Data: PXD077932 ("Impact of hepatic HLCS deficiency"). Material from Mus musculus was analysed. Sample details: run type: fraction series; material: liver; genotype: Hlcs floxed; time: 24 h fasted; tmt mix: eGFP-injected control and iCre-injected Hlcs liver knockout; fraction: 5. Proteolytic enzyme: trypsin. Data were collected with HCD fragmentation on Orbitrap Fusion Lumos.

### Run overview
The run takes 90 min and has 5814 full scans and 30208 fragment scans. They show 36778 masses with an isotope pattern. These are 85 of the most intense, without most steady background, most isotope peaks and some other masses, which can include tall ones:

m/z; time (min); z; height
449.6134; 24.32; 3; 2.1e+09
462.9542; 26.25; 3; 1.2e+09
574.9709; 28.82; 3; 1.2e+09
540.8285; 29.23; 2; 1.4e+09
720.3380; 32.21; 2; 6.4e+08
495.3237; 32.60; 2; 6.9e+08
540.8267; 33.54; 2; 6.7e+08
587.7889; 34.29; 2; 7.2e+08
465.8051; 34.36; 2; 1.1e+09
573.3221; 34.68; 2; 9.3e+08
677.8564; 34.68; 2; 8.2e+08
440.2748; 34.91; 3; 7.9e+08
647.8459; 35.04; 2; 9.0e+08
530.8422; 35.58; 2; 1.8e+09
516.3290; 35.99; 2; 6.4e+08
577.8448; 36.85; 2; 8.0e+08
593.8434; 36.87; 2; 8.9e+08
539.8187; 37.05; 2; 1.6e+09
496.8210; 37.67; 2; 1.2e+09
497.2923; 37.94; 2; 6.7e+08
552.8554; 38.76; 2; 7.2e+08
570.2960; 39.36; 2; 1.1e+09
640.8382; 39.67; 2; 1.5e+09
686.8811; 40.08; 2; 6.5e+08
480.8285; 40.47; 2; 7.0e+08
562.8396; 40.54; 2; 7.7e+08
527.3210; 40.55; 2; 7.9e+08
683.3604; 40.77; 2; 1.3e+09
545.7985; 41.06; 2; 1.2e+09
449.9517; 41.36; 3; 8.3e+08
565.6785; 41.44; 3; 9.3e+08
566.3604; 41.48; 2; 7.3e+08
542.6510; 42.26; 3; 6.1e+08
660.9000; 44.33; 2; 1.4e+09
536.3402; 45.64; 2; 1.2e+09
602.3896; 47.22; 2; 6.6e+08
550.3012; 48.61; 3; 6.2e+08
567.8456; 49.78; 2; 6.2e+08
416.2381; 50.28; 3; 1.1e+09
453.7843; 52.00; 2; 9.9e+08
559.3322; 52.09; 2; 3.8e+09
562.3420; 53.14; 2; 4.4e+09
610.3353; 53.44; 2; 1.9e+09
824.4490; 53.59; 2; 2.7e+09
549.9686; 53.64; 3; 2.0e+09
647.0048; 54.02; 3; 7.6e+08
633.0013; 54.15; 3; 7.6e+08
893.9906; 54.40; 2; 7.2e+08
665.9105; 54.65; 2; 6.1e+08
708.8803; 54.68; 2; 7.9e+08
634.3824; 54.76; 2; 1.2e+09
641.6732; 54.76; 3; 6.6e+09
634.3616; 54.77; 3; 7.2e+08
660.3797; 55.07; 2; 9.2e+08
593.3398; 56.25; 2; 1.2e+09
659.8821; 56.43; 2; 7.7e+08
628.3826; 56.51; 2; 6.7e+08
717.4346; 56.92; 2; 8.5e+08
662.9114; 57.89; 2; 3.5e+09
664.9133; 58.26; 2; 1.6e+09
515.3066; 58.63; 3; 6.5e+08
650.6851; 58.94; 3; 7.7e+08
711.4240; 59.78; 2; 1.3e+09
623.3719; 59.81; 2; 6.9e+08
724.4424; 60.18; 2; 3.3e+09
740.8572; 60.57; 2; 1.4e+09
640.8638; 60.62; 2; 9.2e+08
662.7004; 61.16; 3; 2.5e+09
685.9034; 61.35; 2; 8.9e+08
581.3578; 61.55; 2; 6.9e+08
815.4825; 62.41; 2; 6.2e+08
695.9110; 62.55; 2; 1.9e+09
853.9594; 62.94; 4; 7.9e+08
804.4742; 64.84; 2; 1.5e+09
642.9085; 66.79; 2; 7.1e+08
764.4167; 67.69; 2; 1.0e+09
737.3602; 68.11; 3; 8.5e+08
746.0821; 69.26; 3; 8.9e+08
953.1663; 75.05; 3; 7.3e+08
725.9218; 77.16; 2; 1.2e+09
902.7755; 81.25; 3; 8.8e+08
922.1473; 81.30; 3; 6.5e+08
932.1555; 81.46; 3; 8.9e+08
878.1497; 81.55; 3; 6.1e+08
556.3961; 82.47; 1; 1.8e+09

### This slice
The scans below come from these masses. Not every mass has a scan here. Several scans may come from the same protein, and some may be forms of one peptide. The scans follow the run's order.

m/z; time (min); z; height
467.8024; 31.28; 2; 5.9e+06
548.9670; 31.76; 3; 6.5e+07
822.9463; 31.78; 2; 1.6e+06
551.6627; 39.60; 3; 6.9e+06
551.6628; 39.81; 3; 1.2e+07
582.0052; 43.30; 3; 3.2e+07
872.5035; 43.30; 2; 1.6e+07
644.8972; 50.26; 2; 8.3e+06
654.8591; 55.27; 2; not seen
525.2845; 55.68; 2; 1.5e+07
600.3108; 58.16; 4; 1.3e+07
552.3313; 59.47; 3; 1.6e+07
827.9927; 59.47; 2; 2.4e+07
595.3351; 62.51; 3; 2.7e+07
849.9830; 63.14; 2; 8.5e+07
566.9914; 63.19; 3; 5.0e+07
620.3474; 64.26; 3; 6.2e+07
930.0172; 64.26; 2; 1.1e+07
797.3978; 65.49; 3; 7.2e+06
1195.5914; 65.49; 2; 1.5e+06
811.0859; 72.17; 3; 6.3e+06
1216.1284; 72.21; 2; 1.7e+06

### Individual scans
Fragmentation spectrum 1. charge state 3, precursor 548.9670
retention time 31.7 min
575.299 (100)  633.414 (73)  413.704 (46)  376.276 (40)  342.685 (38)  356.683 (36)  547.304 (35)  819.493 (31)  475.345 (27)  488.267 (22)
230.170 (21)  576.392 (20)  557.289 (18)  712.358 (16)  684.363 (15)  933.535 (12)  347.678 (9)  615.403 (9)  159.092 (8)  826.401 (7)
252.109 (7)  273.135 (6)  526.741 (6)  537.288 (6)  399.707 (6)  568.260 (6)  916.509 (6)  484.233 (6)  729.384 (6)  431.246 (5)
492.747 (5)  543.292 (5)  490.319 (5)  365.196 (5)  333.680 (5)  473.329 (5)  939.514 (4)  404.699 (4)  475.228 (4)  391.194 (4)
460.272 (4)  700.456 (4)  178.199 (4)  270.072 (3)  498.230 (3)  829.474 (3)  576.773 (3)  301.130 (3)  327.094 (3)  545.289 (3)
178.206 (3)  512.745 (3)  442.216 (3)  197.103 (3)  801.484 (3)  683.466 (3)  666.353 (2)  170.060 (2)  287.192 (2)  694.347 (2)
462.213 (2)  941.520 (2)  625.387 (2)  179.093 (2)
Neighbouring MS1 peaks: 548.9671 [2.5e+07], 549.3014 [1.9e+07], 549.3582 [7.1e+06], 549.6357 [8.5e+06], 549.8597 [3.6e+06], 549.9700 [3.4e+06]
Interpreted peaks:
376.276: y(1)
475.345: y(2)
576.392: y(3)
633.414: y(4)
819.493: y(5)
933.535: y(6)
287.192: b(1)
431.246: b(3)
488.267: b(4)
575.299: b(5)
712.358: b(6)
356.683: b(6)++
826.401: b(7)
413.704: b(7)++
615.403: y(4)-H2O
801.484: y(5)-H2O
916.509: y(6)-NH3
557.289: b(5)-H2O
694.347: b(6)-H2O
347.678: b(6)-H2O++
404.699: b(7)-H2O++
498.230: b(8)-NH3++
526.741: b(9)-NH3++
576.773: b(10)-H2O++
460.272: a(4)
547.304: a(5)
684.363: a(6)
543.292: precursor-NH3+++
252.109: HN internal
273.135: NW-CO internal
301.130: NW internal
159.092: immonium W
230.170: whole tag
Matches: {"[TMT6plex]-GGSGSHNWGTVK[TMT6plex]": 0.99}
Protein: SERPINE1 mRNA-binding protein 1 (Serbp1, Q9CY58)

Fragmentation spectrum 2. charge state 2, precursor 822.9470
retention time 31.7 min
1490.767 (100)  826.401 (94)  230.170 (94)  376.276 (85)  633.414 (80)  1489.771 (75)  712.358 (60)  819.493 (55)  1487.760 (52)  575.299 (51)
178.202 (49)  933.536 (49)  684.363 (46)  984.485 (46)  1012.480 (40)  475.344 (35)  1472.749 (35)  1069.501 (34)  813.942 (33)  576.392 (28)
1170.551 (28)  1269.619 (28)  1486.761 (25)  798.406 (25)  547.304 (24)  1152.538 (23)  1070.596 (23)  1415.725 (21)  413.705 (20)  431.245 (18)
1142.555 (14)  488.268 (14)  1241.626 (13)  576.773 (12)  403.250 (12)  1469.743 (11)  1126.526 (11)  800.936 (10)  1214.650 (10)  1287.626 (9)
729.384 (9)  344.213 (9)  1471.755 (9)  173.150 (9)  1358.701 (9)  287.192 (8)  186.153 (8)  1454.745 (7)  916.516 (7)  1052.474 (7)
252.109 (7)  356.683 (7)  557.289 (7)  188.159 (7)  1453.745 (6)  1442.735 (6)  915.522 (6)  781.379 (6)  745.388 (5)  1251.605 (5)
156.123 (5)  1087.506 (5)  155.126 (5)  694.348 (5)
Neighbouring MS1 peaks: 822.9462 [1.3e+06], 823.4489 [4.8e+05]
Same neutral mass as scan 1, at another charge and at about the same time. The peaks in common include that scan's b(7), b(7)++, y(1), y(2), y(3), y(4), y(5) and y(6).
Interpreted peaks:
376.276: y(1)
475.344: y(2)
576.392: y(3)
633.414: y(4)
819.493: y(5)
933.536: y(6)
1070.596: y(7)
1214.650: y(9)
1358.701: y(11)
287.192: b(1)
344.213: b(2)
431.245: b(3)
488.268: b(4)
575.299: b(5)
712.358: b(6)
356.683: b(6)++
826.401: b(7)
413.705: b(7)++
1012.480: b(8)
1069.501: b(9)
1170.551: b(10)
1269.619: b(11)
915.522: y(6)-H2O
916.516: y(6)-NH3
557.289: b(5)-H2O
694.348: b(6)-H2O
1052.474: b(9)-NH3
1152.538: b(10)-H2O
576.773: b(10)-H2O++
1251.605: b(11)-H2O
403.250: a(3)
547.304: a(5)
684.363: a(6)
798.406: a(7)
984.485: a(8)
1142.555: a(10)
1241.626: a(11)
813.942: precursor-H2O++
252.109: HN internal
230.170: whole tag
Matches: {"[TMT6plex]-GGSGSHNWGTVK[TMT6plex]": 0.99}
Protein: SERPINE1 mRNA-binding protein 1 (Serbp1, Q9CY58)

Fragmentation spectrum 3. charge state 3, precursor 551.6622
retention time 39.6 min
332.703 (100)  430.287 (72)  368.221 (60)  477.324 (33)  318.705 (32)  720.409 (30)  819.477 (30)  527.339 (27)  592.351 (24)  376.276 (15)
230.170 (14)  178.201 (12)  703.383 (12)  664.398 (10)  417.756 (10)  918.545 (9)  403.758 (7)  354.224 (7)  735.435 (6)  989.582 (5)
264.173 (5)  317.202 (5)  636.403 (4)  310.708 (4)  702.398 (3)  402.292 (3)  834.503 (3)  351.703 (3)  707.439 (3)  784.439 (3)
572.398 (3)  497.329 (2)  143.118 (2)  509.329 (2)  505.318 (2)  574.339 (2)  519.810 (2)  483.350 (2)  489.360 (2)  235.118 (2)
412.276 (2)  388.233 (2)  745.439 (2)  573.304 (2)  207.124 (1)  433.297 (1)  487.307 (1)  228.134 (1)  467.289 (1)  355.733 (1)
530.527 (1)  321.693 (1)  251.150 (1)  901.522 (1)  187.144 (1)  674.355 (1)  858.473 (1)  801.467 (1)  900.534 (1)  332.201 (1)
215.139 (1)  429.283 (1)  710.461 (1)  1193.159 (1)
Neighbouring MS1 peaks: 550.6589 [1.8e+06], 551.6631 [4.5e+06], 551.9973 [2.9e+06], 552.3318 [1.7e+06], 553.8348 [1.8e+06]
Interpreted peaks:
376.276: y(1)
477.324: y(2)
592.351: y(3)
720.409: y(4)
819.477: y(5)
918.545: y(6)
989.582: y(7)
317.202: b(1)
430.287: b(2)
527.339: b(3)
664.398: b(4)
332.703: b(4)++
735.435: b(5)
368.221: b(5)++
834.503: b(6)
417.756: b(6)++
467.289: b(7)++
574.339: y(3)-H2O
702.398: y(4)-H2O
703.383: y(4)-NH3
351.703: y(4)-H2O++
801.467: y(5)-H2O
900.534: y(6)-H2O
901.522: y(6)-NH3
412.276: b(2)-H2O
509.329: b(3)-H2O
402.292: a(2)
636.403: a(4)
707.439: a(5)
207.124: PH-CO internal
228.134: VQ internal
235.118: PH internal
230.170: whole tag
Matches: {"[TMT6plex]-SLPHAVVQDTK[TMT6plex]": 0.99}
Protein: Cytochrome P450 2C44 (Cyp2c23, E9Q5K4)

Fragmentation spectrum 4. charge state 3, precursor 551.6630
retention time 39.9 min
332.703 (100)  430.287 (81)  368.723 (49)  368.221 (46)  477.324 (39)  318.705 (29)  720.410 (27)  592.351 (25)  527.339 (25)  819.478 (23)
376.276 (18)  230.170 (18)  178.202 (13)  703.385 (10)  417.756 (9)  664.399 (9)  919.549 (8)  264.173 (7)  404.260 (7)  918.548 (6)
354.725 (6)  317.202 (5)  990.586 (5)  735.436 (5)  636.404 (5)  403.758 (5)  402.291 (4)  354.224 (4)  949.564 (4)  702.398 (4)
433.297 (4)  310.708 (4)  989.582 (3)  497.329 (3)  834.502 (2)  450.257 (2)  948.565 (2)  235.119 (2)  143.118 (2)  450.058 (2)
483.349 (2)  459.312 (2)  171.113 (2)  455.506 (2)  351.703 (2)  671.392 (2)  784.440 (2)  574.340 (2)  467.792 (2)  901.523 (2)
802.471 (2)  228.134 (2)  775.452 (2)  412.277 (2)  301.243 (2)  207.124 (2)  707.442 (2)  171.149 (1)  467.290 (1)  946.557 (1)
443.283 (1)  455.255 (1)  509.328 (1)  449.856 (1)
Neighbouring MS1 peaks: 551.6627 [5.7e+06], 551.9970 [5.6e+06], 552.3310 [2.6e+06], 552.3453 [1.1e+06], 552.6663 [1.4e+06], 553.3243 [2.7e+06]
The same precursor as scan 3 and at about the same time. Recurring here: scan 3's b(7)++, y(1), y(2), y(3), y(4), y(5), y(6) and y(7).
Interpreted peaks:
376.276: y(1)
477.324: y(2)
592.351: y(3)
720.410: y(4)
819.478: y(5)
918.548: y(6)
989.582: y(7)
317.202: b(1)
430.287: b(2)
527.339: b(3)
664.399: b(4)
332.703: b(4)++
735.436: b(5)
368.221: b(5)++
834.502: b(6)
417.756: b(6)++
467.290: b(7)++
459.312: y(2)-H2O
574.340: y(3)-H2O
702.398: y(4)-H2O
703.385: y(4)-NH3
351.703: y(4)-H2O++
901.523: y(6)-NH3
412.277: b(2)-H2O
509.328: b(3)-H2O
402.291: a(2)
636.404: a(4)
707.442: a(5)
143.118: AV-CO internal
171.113: AV internal
207.124: PH-CO internal
228.134: VQ internal
235.119: PH internal
230.170: whole tag
Matches: {"[TMT6plex]-SLPHAVVQDTK[TMT6plex]": 0.99}
Protein: Cytochrome P450 2C44 (Cyp2c23, E9Q5K4)

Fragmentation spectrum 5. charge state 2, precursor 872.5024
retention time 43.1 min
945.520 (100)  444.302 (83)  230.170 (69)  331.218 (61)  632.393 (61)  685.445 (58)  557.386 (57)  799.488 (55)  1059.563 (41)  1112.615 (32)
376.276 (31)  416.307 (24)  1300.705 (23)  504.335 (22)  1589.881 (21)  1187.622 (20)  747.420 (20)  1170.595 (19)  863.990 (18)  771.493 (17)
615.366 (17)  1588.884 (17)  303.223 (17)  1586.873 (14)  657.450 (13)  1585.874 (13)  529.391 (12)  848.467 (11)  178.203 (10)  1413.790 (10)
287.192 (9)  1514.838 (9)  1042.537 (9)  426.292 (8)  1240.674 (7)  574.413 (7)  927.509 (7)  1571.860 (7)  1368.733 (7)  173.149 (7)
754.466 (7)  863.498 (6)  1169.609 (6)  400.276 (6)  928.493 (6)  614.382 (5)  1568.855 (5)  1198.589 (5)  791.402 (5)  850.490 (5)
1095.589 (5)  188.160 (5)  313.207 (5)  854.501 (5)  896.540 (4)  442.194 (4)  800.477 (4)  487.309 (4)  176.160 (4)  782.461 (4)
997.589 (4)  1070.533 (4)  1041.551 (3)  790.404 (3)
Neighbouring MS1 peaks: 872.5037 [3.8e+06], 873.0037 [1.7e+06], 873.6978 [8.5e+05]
Interpreted peaks:
376.276: y(1)
504.335: y(2)
632.393: y(3)
747.420: y(4)
848.467: y(5)
945.520: y(6)
1059.563: y(7)
1187.622: y(8)
1300.705: y(9)
1413.790: y(10)
331.218: b(1)
444.302: b(2)
557.386: b(3)
685.445: b(4)
799.488: b(5)
896.540: b(6)
997.589: b(7)
1112.615: b(8)
1240.674: b(9)
1368.733: b(10)
487.309: y(2)-NH3
614.382: y(3)-H2O
615.366: y(3)-NH3
927.509: y(6)-H2O
928.493: y(6)-NH3
1041.551: y(7)-H2O
1042.537: y(7)-NH3
1169.609: y(8)-H2O
1170.595: y(8)-NH3
426.292: b(2)-H2O
782.461: b(5)-NH3
1095.589: b(8)-NH3
303.223: a(1)
416.307: a(2)
529.391: a(3)
657.450: a(4)
771.493: a(5)
863.498: precursor-H2O++
863.990: precursor-NH3++
442.194: PTDQ internal
230.170: whole tag
Matches: {"[TMT6plex]-TIIQNPTDQQK[TMT6plex]": 0.99}
Protein: Proliferation-associated protein 2G4 (Pa2g4, P50580)

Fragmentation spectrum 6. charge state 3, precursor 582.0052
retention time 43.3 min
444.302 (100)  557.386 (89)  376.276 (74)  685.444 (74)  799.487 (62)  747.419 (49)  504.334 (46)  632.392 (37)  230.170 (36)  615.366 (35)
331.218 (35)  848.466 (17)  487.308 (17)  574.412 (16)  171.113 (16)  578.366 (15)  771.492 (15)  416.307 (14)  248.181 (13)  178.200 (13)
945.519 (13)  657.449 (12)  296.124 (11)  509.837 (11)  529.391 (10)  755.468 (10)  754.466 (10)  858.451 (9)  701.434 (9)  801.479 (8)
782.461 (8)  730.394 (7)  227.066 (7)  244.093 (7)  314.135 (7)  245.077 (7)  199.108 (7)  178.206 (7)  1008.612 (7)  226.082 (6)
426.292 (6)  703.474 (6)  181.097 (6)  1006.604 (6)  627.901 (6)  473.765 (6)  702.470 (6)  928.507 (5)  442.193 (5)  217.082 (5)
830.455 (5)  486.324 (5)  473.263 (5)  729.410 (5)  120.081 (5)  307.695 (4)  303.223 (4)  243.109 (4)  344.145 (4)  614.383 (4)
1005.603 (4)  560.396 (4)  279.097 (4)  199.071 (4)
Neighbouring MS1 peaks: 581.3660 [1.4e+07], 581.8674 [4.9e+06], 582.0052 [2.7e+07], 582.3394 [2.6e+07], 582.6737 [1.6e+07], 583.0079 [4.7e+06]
Same neutral mass as scan 5, in a different charge state and at about the same time. Recurring here: scan 5's b(4), b(5), y(1), y(2), y(3), y(4), y(5) and y(6).
Interpreted peaks:
376.276: y(1)
504.334: y(2)
632.392: y(3)
747.419: y(4)
848.466: y(5)
945.519: y(6)
473.263: y(6)++
331.218: b(1)
444.302: b(2)
557.386: b(3)
685.444: b(4)
799.487: b(5)
486.324: y(2)-H2O
487.308: y(2)-NH3
614.383: y(3)-H2O
615.366: y(3)-NH3
729.410: y(4)-H2O
730.394: y(4)-NH3
830.455: y(5)-H2O
426.292: b(2)-H2O
782.461: b(5)-NH3
303.223: a(1)
416.307: a(2)
529.391: a(3)
657.449: a(4)
771.492: a(5)
171.113: PT-CO internal
181.097: PT-H2O internal
199.071: TD-H2O internal
199.108: PT internal
217.082: TD internal
243.109: QN internal
244.093: DQ internal
296.124: PTD-H2O internal
314.135: PTD internal
442.193: PTDQ internal
230.170: whole tag
473.765: y(6)++ isotope
Matches: {"[TMT6plex]-TIIQNPTDQQK[TMT6plex]": 0.99}
Protein: Proliferation-associated protein 2G4 (Pa2g4, P50580)

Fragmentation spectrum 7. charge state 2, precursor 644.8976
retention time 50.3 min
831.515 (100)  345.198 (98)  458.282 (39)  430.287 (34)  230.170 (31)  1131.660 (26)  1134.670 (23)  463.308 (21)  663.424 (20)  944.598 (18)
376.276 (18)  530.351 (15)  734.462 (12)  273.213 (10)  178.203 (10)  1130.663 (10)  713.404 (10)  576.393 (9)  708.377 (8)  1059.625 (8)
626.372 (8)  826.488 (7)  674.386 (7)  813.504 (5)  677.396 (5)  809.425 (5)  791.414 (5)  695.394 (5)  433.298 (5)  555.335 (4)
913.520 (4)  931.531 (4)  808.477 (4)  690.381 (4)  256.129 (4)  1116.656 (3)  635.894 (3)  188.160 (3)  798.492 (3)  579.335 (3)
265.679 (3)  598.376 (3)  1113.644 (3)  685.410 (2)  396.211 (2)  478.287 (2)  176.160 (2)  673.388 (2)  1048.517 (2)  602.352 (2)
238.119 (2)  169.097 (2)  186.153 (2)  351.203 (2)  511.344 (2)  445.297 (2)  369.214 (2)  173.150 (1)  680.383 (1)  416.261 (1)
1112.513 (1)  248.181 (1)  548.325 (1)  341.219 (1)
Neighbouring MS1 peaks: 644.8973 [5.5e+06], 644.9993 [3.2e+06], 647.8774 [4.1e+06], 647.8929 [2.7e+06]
Interpreted peaks:
376.276: y(1)
463.308: y(2)
576.393: y(3)
663.424: y(4)
734.462: y(5)
831.515: y(6)
416.261: y(6)++
944.598: y(7)
345.198: b(1)
458.282: b(2)
555.335: b(3)
626.372: b(4)
713.404: b(5)
826.488: b(6)
913.520: b(7)
445.297: y(2)-H2O
813.504: y(6)-H2O
695.394: b(5)-H2O
808.477: b(6)-H2O
430.287: a(2)
598.376: a(4)
685.410: a(5)
798.492: a(6)
635.894: precursor-H2O++
169.097: PA internal
238.119: PAS-H2O internal
256.129: PAS internal
369.214: IPAS internal
230.170: whole tag
Matches: {"[TMT6plex]-DIPASLSK[TMT6plex]": 0.99}
Protein: Cytochrome P450 2C44 (Cyp2c23, E9Q5K4)

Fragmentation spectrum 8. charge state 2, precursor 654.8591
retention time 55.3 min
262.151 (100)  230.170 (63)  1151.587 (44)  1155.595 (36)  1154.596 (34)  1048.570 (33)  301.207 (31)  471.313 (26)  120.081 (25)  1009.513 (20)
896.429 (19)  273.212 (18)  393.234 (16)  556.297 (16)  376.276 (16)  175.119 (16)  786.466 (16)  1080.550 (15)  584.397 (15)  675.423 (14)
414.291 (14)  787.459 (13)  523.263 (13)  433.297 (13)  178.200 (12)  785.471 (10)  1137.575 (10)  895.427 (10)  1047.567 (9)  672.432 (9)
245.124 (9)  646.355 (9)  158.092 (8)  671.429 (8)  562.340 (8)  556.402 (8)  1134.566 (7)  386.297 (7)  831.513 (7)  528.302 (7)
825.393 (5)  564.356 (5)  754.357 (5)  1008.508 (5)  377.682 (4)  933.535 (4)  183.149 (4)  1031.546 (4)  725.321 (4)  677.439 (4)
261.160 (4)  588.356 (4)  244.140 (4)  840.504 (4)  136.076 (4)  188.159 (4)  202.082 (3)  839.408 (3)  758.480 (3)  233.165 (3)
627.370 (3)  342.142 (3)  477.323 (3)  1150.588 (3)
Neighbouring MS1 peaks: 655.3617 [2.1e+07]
Interpreted peaks:
175.119: y(1)
262.151: y(2)
725.321: y(6)
895.427: y(8)
1008.508: y(9)
301.207: b(1)
414.291: b(2)
471.313: b(3)
584.397: b(4)
671.429: b(5)
785.471: b(6)
1047.567: b(8)
158.092: y(1)-NH3
244.140: y(2)-H2O
245.124: y(2)-NH3
273.212: a(1)
386.297: a(2)
556.402: a(4)
120.081: immonium F
230.170: whole tag
Matches: {"[TMT6plex]-ALGLSNFN[Deamidated]SR": 0.70, "[TMT6plex]-ALGLSN[Deamidated]FNSR": 0.30}
Same sequence; the site is what is uncertain.
Protein: Aldo-keto reductase family 1 member A1 (Akr1a1, Q9JII6)

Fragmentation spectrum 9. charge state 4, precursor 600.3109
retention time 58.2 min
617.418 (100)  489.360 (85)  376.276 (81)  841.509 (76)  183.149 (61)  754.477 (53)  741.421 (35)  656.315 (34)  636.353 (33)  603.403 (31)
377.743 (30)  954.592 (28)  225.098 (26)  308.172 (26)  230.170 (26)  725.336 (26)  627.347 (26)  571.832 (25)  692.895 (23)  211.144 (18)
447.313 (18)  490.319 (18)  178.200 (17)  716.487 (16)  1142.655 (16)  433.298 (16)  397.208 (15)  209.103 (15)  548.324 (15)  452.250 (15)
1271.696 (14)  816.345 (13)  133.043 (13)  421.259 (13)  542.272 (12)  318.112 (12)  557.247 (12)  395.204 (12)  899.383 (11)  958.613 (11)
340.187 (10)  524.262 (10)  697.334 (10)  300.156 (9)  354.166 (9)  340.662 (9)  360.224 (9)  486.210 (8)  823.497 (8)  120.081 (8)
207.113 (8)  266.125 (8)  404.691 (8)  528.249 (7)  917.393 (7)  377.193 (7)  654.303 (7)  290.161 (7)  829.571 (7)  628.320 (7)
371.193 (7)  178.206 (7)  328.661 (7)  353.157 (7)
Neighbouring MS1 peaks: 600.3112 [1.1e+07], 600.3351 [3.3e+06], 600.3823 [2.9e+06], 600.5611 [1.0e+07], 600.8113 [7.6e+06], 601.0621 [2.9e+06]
Interpreted peaks:
376.276: y(1)
489.360: y(2)
617.418: y(3)
754.477: y(4)
377.743: y(4)++
841.509: y(5)
421.259: y(5)++
954.592: y(6)
1142.655: y(8)
571.832: y(8)++
1271.696: y(9)
636.353: y(9)++
692.895: y(10)++
741.421: y(11)++
308.172: b(3)
395.204: b(4)
542.272: b(5)
656.315: b(6)
328.661: b(6)++
816.345: b(7)
917.393: b(8)
823.497: y(5)-H2O
627.347: y(9)-H2O++
290.161: b(3)-H2O
377.193: b(4)-H2O
524.262: b(5)-H2O
899.383: b(8)-H2O
628.320: a(6)
183.149: PI-CO internal
209.103: AH internal
211.144: PI internal
225.098: HS internal
266.125: HQ internal
300.156: IEG internal
318.112: EGM internal
340.187: PIE internal
353.157: SHQ internal
397.208: PIEG internal
486.210: HSFN internal
528.249: PIEGM internal
120.081: immonium F
133.043: immonium C(cam)
230.170: whole tag
Matches: {"VAHSFNC[Carbamidomethyl]TPIEGMLSHQLK[TMT6plex]": 0.99}
Protein: Proliferation-associated protein 2G4 (Pa2g4, P50580)

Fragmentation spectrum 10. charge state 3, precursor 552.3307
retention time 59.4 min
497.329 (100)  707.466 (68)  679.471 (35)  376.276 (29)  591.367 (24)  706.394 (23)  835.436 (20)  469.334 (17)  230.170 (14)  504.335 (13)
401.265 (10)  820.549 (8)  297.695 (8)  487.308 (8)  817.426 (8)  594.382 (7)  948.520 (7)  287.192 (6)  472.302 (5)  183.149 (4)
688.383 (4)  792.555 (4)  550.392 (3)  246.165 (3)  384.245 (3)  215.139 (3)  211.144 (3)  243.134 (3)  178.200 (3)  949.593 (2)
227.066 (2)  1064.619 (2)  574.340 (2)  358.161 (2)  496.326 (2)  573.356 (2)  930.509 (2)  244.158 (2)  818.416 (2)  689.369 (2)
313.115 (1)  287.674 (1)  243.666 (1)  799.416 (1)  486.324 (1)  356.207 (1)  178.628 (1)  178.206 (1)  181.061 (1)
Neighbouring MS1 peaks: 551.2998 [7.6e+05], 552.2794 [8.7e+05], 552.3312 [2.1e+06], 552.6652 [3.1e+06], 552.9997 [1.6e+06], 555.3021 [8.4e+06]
Interpreted peaks:
376.276: y(1)
504.335: y(2)
591.367: y(3)
706.394: y(4)
835.436: y(5)
948.520: y(6)
287.192: b(1)
384.245: b(2)
497.329: b(3)
594.382: b(4)
707.466: b(5)
820.549: b(6)
949.593: b(7)
1064.619: b(8)
486.324: y(2)-H2O
487.308: y(2)-NH3
244.158: y(2)-NH3++
573.356: y(3)-H2O
574.340: y(3)-NH3
287.674: y(3)-NH3++
688.383: y(4)-H2O
689.369: y(4)-NH3
817.426: y(5)-H2O
818.416: y(5)-NH3
930.509: y(6)-H2O
469.334: a(3)
679.471: a(5)
792.555: a(6)
183.149: PL-CO internal
211.144: PL internal
215.139: IE-CO internal
243.134: IE internal
358.161: IED internal
230.170: whole tag
Matches: {"[TMT6plex]-GPLPIIEDSQK[TMT6plex]": 0.99}
Protein: Cytochrome P450 2C44 (Cyp2c23, E9Q5K4)

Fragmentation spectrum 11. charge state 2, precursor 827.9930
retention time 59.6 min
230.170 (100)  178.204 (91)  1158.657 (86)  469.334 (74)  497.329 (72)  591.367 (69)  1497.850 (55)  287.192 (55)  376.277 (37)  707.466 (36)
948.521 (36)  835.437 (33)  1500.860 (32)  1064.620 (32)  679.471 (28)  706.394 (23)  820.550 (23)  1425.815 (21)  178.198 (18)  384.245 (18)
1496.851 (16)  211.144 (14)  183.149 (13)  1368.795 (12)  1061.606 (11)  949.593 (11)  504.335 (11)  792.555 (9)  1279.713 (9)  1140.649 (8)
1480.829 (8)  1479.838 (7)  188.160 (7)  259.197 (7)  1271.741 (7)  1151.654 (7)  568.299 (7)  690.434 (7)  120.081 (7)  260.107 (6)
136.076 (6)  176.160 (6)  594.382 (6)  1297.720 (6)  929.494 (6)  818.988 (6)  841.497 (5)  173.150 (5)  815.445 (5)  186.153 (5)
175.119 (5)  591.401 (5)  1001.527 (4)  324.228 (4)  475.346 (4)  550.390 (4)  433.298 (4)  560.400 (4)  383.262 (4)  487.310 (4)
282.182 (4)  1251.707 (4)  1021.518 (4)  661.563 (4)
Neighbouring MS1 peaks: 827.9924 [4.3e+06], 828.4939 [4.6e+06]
Same neutral mass as scan 10, at another charge and at about the same time. The peaks in common include scan 10's b(7), b(8), y(1), y(2), y(3), y(4), y(5) and y(6).
Interpreted peaks:
376.277: y(1)
504.335: y(2)
591.367: y(3)
706.394: y(4)
835.437: y(5)
948.521: y(6)
1061.606: y(7)
1158.657: y(8)
1271.741: y(9)
1368.795: y(10)
287.192: b(1)
384.245: b(2)
497.329: b(3)
594.382: b(4)
707.466: b(5)
820.550: b(6)
949.593: b(7)
1064.620: b(8)
1151.654: b(9)
1279.713: b(10)
487.310: y(2)-NH3
1140.649: y(8)-H2O
259.197: a(1)
469.334: a(3)
679.471: a(5)
792.555: a(6)
818.988: precursor-H2O++
183.149: PL-CO internal
211.144: PL internal
324.228: LPI internal
568.299: PIIED internal
230.170: whole tag
Matches: {"[TMT6plex]-GPLPIIEDSQK[TMT6plex]": 0.99}
Protein: Cytochrome P450 2C44 (Cyp2c23, E9Q5K4)

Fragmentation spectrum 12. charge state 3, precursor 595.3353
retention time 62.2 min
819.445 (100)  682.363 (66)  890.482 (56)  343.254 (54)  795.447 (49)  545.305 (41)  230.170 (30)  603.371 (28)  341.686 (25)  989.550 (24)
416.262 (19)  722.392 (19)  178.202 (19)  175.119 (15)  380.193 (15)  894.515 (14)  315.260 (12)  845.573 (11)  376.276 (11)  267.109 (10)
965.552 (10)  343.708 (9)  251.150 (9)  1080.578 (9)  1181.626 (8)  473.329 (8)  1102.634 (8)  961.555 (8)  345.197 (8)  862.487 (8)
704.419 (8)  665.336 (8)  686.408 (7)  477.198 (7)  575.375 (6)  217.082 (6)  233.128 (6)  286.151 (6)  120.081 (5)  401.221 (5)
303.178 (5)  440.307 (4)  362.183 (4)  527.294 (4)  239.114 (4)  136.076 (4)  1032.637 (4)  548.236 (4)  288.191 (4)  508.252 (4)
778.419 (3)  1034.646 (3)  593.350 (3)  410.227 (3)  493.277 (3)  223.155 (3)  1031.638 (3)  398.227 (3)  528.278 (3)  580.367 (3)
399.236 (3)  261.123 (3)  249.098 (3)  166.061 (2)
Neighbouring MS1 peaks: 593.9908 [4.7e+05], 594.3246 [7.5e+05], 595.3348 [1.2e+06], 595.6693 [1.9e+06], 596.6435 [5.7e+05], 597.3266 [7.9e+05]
Interpreted peaks:
175.119: y(1)
303.178: y(2)
416.262: y(3)
545.305: y(4)
682.363: y(5)
341.686: y(5)++
795.447: y(6)
398.227: y(6)++
894.515: y(7)
965.552: y(8)
1080.578: y(9)
1181.626: y(10)
343.254: b(1)
440.307: b(2)
603.371: b(3)
704.419: b(4)
819.445: b(5)
890.482: b(6)
989.550: b(7)
1102.634: b(8)
286.151: y(2)-NH3
399.236: y(3)-NH3
527.294: y(4)-H2O
528.278: y(4)-NH3
665.336: y(5)-NH3
778.419: y(6)-NH3
686.408: b(4)-H2O
315.260: a(1)
575.375: a(3)
862.487: a(6)
961.555: a(7)
217.082: TD internal
223.155: LH-CO internal
233.128: PY-CO internal
239.114: HE-CO internal
249.098: HE-H2O internal
251.150: LH internal
261.123: PY internal
267.109: HE internal
362.183: LHE-H2O internal
380.193: LHE internal
477.198: PYTD internal
493.277: LHEI internal
508.252: HEIQ internal
548.236: PYTDA internal
136.076: immonium Y
230.170: whole tag
Matches: {"[TMT6plex]-LPYTDAVLHEIQR": 0.99}
Protein: Cytochrome P450 2C44 (Cyp2c23, E9Q5K4)

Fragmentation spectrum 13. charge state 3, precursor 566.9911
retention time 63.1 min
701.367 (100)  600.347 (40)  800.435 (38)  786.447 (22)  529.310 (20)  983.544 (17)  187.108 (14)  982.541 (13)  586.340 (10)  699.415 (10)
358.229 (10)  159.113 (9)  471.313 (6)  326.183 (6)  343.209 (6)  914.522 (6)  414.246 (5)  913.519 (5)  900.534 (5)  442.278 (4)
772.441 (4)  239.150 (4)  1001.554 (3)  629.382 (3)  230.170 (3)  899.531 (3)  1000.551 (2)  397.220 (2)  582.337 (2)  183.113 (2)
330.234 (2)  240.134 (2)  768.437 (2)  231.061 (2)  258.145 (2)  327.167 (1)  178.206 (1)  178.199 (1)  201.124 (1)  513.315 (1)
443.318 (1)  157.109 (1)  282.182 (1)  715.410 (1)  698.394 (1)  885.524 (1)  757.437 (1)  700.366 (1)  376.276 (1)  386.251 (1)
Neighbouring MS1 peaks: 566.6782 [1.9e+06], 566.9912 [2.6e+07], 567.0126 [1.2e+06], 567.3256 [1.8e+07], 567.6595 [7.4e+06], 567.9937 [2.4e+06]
Interpreted peaks:
187.108: y(2)
343.209: y(3)
442.278: y(4)
529.310: y(5)
600.347: y(6)
699.415: y(7)
786.447: y(8)
899.531: y(9)
358.229: b(1)
471.313: b(2)
586.340: b(3)
701.367: b(4)
800.435: b(5)
913.519: b(6)
1000.551: b(7)
326.183: y(3)-NH3
582.337: y(6)-H2O
768.437: y(8)-H2O
982.541: b(7)-H2O
330.234: a(1)
443.318: a(2)
772.441: a(5)
885.524: a(6)
183.113: LS-H2O internal
201.124: LS internal
231.061: DD internal
240.134: SVA-H2O internal
258.145: SVA internal
414.246: ASVR internal
230.170: whole tag
914.522: b(6) isotope
Matches: {"[TMT6plex]-QIDDVLSVASVRPA": 0.99}
Protein: Aldo-keto reductase family 1 member A1 (Akr1a1, Q9JII6)

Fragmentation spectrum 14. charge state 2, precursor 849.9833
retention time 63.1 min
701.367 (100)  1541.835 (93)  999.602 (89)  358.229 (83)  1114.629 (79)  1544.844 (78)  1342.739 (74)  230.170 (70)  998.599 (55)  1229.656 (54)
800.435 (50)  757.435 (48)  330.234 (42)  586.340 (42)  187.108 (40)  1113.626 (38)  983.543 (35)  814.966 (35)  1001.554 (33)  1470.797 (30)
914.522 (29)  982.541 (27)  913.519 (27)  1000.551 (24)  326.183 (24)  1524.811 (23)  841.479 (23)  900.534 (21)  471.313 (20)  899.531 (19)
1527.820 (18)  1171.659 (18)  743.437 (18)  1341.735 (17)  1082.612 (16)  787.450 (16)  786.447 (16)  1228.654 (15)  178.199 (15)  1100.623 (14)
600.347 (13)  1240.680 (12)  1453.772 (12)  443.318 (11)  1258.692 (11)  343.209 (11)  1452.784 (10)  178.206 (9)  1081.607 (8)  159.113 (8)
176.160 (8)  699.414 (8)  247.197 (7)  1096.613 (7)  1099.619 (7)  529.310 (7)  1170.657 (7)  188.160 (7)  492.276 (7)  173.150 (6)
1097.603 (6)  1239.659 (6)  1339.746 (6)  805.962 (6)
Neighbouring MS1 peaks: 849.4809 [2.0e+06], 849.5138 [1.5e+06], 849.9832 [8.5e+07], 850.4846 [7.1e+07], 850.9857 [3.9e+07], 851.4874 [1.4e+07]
The same neutral mass as scan 13, in a different charge state and at about the same time. Shared peaks include scan 13's b(7), y(2), y(3), y(5), y(6), y(7), y(8) and y(9).
Interpreted peaks:
187.108: y(2)
343.209: y(3)
529.310: y(5)
600.347: y(6)
699.414: y(7)
786.447: y(8)
899.531: y(9)
998.599: y(10)
1113.626: y(11)
1228.654: y(12)
1341.735: y(13)
358.229: b(1)
471.313: b(2)
586.340: b(3)
701.367: b(4)
800.435: b(5)
913.519: b(6)
1000.551: b(7)
1099.619: b(8)
1170.657: b(9)
326.183: y(3)-NH3
982.541: b(7)-H2O
1081.607: b(8)-H2O
330.234: a(1)
443.318: a(2)
230.170: whole tag
787.450: y(8) isotope
900.534: y(9) isotope
914.522: b(6) isotope
Matches: {"[TMT6plex]-QIDDVLSVASVRPA": 0.99}
Protein: Aldo-keto reductase family 1 member A1 (Akr1a1, Q9JII6)

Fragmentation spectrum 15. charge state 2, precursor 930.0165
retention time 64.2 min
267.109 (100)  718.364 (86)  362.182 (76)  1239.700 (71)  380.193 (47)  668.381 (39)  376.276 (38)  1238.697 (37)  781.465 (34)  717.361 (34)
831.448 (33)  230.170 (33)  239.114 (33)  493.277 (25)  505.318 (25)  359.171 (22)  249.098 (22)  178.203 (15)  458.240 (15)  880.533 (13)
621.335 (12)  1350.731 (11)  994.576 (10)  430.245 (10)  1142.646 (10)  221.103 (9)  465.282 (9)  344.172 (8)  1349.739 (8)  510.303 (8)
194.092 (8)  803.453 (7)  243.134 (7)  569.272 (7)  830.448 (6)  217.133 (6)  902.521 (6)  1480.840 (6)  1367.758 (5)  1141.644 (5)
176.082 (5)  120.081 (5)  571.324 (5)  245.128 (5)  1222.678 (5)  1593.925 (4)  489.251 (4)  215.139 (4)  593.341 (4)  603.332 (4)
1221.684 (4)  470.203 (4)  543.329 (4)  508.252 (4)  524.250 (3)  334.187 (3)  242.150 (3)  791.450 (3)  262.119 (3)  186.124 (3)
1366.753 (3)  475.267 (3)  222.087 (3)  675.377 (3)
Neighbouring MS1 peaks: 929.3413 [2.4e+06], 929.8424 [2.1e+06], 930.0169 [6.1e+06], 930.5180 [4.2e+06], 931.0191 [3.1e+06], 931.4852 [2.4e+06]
Interpreted peaks:
376.276: y(1)
505.318: y(2)
668.381: y(3)
781.465: y(4)
880.533: y(5)
994.576: y(6)
1141.644: y(7)
571.324: y(7)++
1238.697: y(8)
1366.753: y(9)
267.109: b(2)
380.193: b(3)
493.277: b(4)
621.335: b(5)
1349.739: y(9)-NH3
249.098: b(2)-H2O
362.182: b(3)-H2O
475.267: b(4)-H2O
239.114: a(2)
465.282: a(4)
593.341: a(5)
215.139: EL-CO internal
217.133: PF-CO internal
242.150: LQ internal
243.134: EL internal
245.128: PF internal
262.119: FN internal
359.171: PFN internal
458.240: PFNV internal
120.081: immonium F
230.170: whole tag
1350.731: y(9)-NH3 isotope
Matches: {"HELLQPFNVLYEK[TMT6plex]": 0.99}
Protein: Proliferation-associated protein 2G4 (Pa2g4, P50580)

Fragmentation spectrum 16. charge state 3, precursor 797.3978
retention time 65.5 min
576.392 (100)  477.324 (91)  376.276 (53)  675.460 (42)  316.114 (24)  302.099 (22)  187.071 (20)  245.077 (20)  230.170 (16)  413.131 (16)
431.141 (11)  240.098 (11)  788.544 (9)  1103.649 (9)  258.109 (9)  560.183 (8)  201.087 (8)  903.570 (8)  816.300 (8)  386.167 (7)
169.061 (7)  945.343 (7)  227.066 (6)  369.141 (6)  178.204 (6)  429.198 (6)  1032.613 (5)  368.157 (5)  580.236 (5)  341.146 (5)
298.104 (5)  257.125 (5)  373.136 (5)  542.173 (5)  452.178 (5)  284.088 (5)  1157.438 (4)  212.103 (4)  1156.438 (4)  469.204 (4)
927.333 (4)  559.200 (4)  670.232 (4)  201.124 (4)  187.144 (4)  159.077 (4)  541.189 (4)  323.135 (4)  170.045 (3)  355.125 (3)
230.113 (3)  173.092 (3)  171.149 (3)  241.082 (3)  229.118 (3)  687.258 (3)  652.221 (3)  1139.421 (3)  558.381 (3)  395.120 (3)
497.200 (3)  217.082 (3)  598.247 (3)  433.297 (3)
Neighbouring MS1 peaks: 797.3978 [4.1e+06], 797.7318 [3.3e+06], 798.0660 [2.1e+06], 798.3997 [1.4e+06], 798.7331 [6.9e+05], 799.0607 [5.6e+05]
Interpreted peaks:
376.276: y(1)
477.324: y(2)
576.392: y(3)
675.460: y(4)
788.544: y(5)
903.570: y(6)
1032.613: y(7)
1103.649: y(8)
187.071: b(2)
316.114: b(3)
431.141: b(4)
560.183: b(5)
816.300: b(7)
945.343: b(8)
558.381: y(3)-H2O
169.061: b(2)-H2O
298.104: b(3)-H2O
413.131: b(4)-H2O
542.173: b(5)-H2O
670.232: b(6)-H2O
927.333: b(8)-H2O
1156.438: b(10)-H2O
159.077: a(2)
173.092: AE-CO internal
201.087: AE internal
201.124: VT internal
212.103: QT-H2O internal
217.082: ED-CO internal
227.066: ED-H2O internal
229.118: DL internal
230.113: QT internal
240.098: EQ-H2O internal
245.077: ED internal
257.125: QQ internal
258.109: EQ internal
284.088: GED-H2O internal
302.099: GED internal
355.125: DEQ-H2O internal
368.157: EQQ-H2O internal
373.136: DEQ internal
386.167: EQQ internal
429.198: IAED internal
230.170: whole tag
1157.438: b(10)-H2O isotope
Matches: {"[Acetyl]-SGEDEQQEQTIAEDLVVTK[TMT6plex]": 0.99}
Protein: Proliferation-associated protein 2G4 (Pa2g4, P50580)

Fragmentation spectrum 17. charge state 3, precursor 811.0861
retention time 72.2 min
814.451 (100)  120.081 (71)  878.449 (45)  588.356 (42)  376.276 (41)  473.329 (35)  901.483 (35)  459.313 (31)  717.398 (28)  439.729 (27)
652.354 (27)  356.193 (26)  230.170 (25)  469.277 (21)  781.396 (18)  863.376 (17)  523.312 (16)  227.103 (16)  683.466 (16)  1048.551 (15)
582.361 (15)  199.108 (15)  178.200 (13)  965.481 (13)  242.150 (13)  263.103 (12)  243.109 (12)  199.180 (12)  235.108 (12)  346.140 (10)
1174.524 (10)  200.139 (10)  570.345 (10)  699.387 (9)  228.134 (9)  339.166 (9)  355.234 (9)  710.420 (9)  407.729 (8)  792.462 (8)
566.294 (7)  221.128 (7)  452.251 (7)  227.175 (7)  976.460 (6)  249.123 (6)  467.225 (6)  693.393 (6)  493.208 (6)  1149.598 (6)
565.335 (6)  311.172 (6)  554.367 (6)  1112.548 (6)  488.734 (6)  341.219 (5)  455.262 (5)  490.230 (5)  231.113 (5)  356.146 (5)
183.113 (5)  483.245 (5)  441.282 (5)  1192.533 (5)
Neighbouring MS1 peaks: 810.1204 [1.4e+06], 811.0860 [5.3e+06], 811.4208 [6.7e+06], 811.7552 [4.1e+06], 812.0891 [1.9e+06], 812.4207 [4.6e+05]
Interpreted peaks:
376.276: y(1)
523.312: y(2)
652.354: y(3)
781.396: y(4)
878.449: y(5)
439.729: y(5)++
965.481: y(6)
483.245: y(6)++
1112.548: y(7)
227.175: b(2)
355.234: b(3)
469.277: b(4)
582.361: b(5)
710.420: b(6)
459.313: y(2)-CH4SO
588.356: y(3)-CH4SO
717.398: y(4)-CH4SO
814.451: y(5)-CH4SO
407.729: y(5)-CH4SO++
901.483: y(6)-CH4SO
1048.551: y(7)-CH4SO
1149.598: y(8)-CH4SO
452.251: b(4)-NH3
565.335: b(5)-NH3
693.393: b(6)-NH3
792.462: b(7)-NH3
199.180: a(2)
441.282: a(4)
554.367: a(5)
341.219: IQV internal
356.146: PEE internal
356.193: LQN internal
455.262: NIQV internal
490.230: QVFD internal
120.081: immonium F
230.170: whole tag
Matches: {"ILQNIQVFDFTFSPEEM[Oxidation]K[TMT6plex]": 0.99}
Protein: Aldo-keto reductase family 1 member A1 (Akr1a1, Q9JII6)

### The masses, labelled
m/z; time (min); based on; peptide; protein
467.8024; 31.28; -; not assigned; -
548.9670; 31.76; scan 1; [TMT6plex]-GGSGSHNWGTVK[TMT6plex]; Serbp1
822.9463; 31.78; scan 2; [TMT6plex]-GGSGSHNWGTVK[TMT6plex]; Serbp1
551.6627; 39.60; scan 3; [TMT6plex]-SLPHAVVQDTK[TMT6plex]; Cyp2c23
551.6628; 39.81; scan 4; [TMT6plex]-SLPHAVVQDTK[TMT6plex]; Cyp2c23
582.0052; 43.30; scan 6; [TMT6plex]-TIIQNPTDQQK[TMT6plex]; Pa2g4
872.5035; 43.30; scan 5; [TMT6plex]-TIIQNPTDQQK[TMT6plex]; Pa2g4
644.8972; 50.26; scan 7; [TMT6plex]-DIPASLSK[TMT6plex]; Cyp2c23
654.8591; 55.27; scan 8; [TMT6plex]-ALGLSNFN[Deamidated]SR (site uncertain); Akr1a1
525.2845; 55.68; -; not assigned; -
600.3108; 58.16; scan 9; VAHSFNC[Carbamidomethyl]TPIEGMLSHQLK[TMT6plex]; Pa2g4
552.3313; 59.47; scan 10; [TMT6plex]-GPLPIIEDSQK[TMT6plex]; Cyp2c23
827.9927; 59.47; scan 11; [TMT6plex]-GPLPIIEDSQK[TMT6plex]; Cyp2c23
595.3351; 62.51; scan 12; [TMT6plex]-LPYTDAVLHEIQR; Cyp2c23
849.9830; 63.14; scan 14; [TMT6plex]-QIDDVLSVASVRPA; Akr1a1
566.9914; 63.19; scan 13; [TMT6plex]-QIDDVLSVASVRPA; Akr1a1
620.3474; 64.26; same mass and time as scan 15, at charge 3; HELLQPFNVLYEK[TMT6plex]; Pa2g4
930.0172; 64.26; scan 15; HELLQPFNVLYEK[TMT6plex]; Pa2g4
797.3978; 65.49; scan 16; [Acetyl]-SGEDEQQEQTIAEDLVVTK[TMT6plex]; Pa2g4
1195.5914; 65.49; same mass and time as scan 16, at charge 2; [Acetyl]-SGEDEQQEQTIAEDLVVTK[TMT6plex]; Pa2g4
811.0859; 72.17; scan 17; ILQNIQVFDFTFSPEEM[Oxidation]K[TMT6plex]; Akr1a1
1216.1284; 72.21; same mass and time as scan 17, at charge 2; ILQNIQVFDFTFSPEEM[Oxidation]K[TMT6plex]; Akr1a1

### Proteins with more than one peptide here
- Scans 3, 4, 7, 10, 11 and 12: 4 peptides of Cytochrome P450 2C44 (Cyp2c23, E9Q5K4). These scans cover residues 53-60, 102-112, 349-361 and 369-379 of its 494 residues.
- Scans 5, 6, 9, 15 and 16: 4 peptides of Proliferation-associated protein 2G4 (Pa2g4, P50580). These scans cover residues 2-20, 173-191, 200-210 and 299-311 of its 394 residues.
- Scans 8, 13, 14 and 17: 3 peptides of Aldo-keto reductase family 1 member A1 (Akr1a1, Q9JII6). These scans cover residues 158-181 and 270-287 of its 325 residues.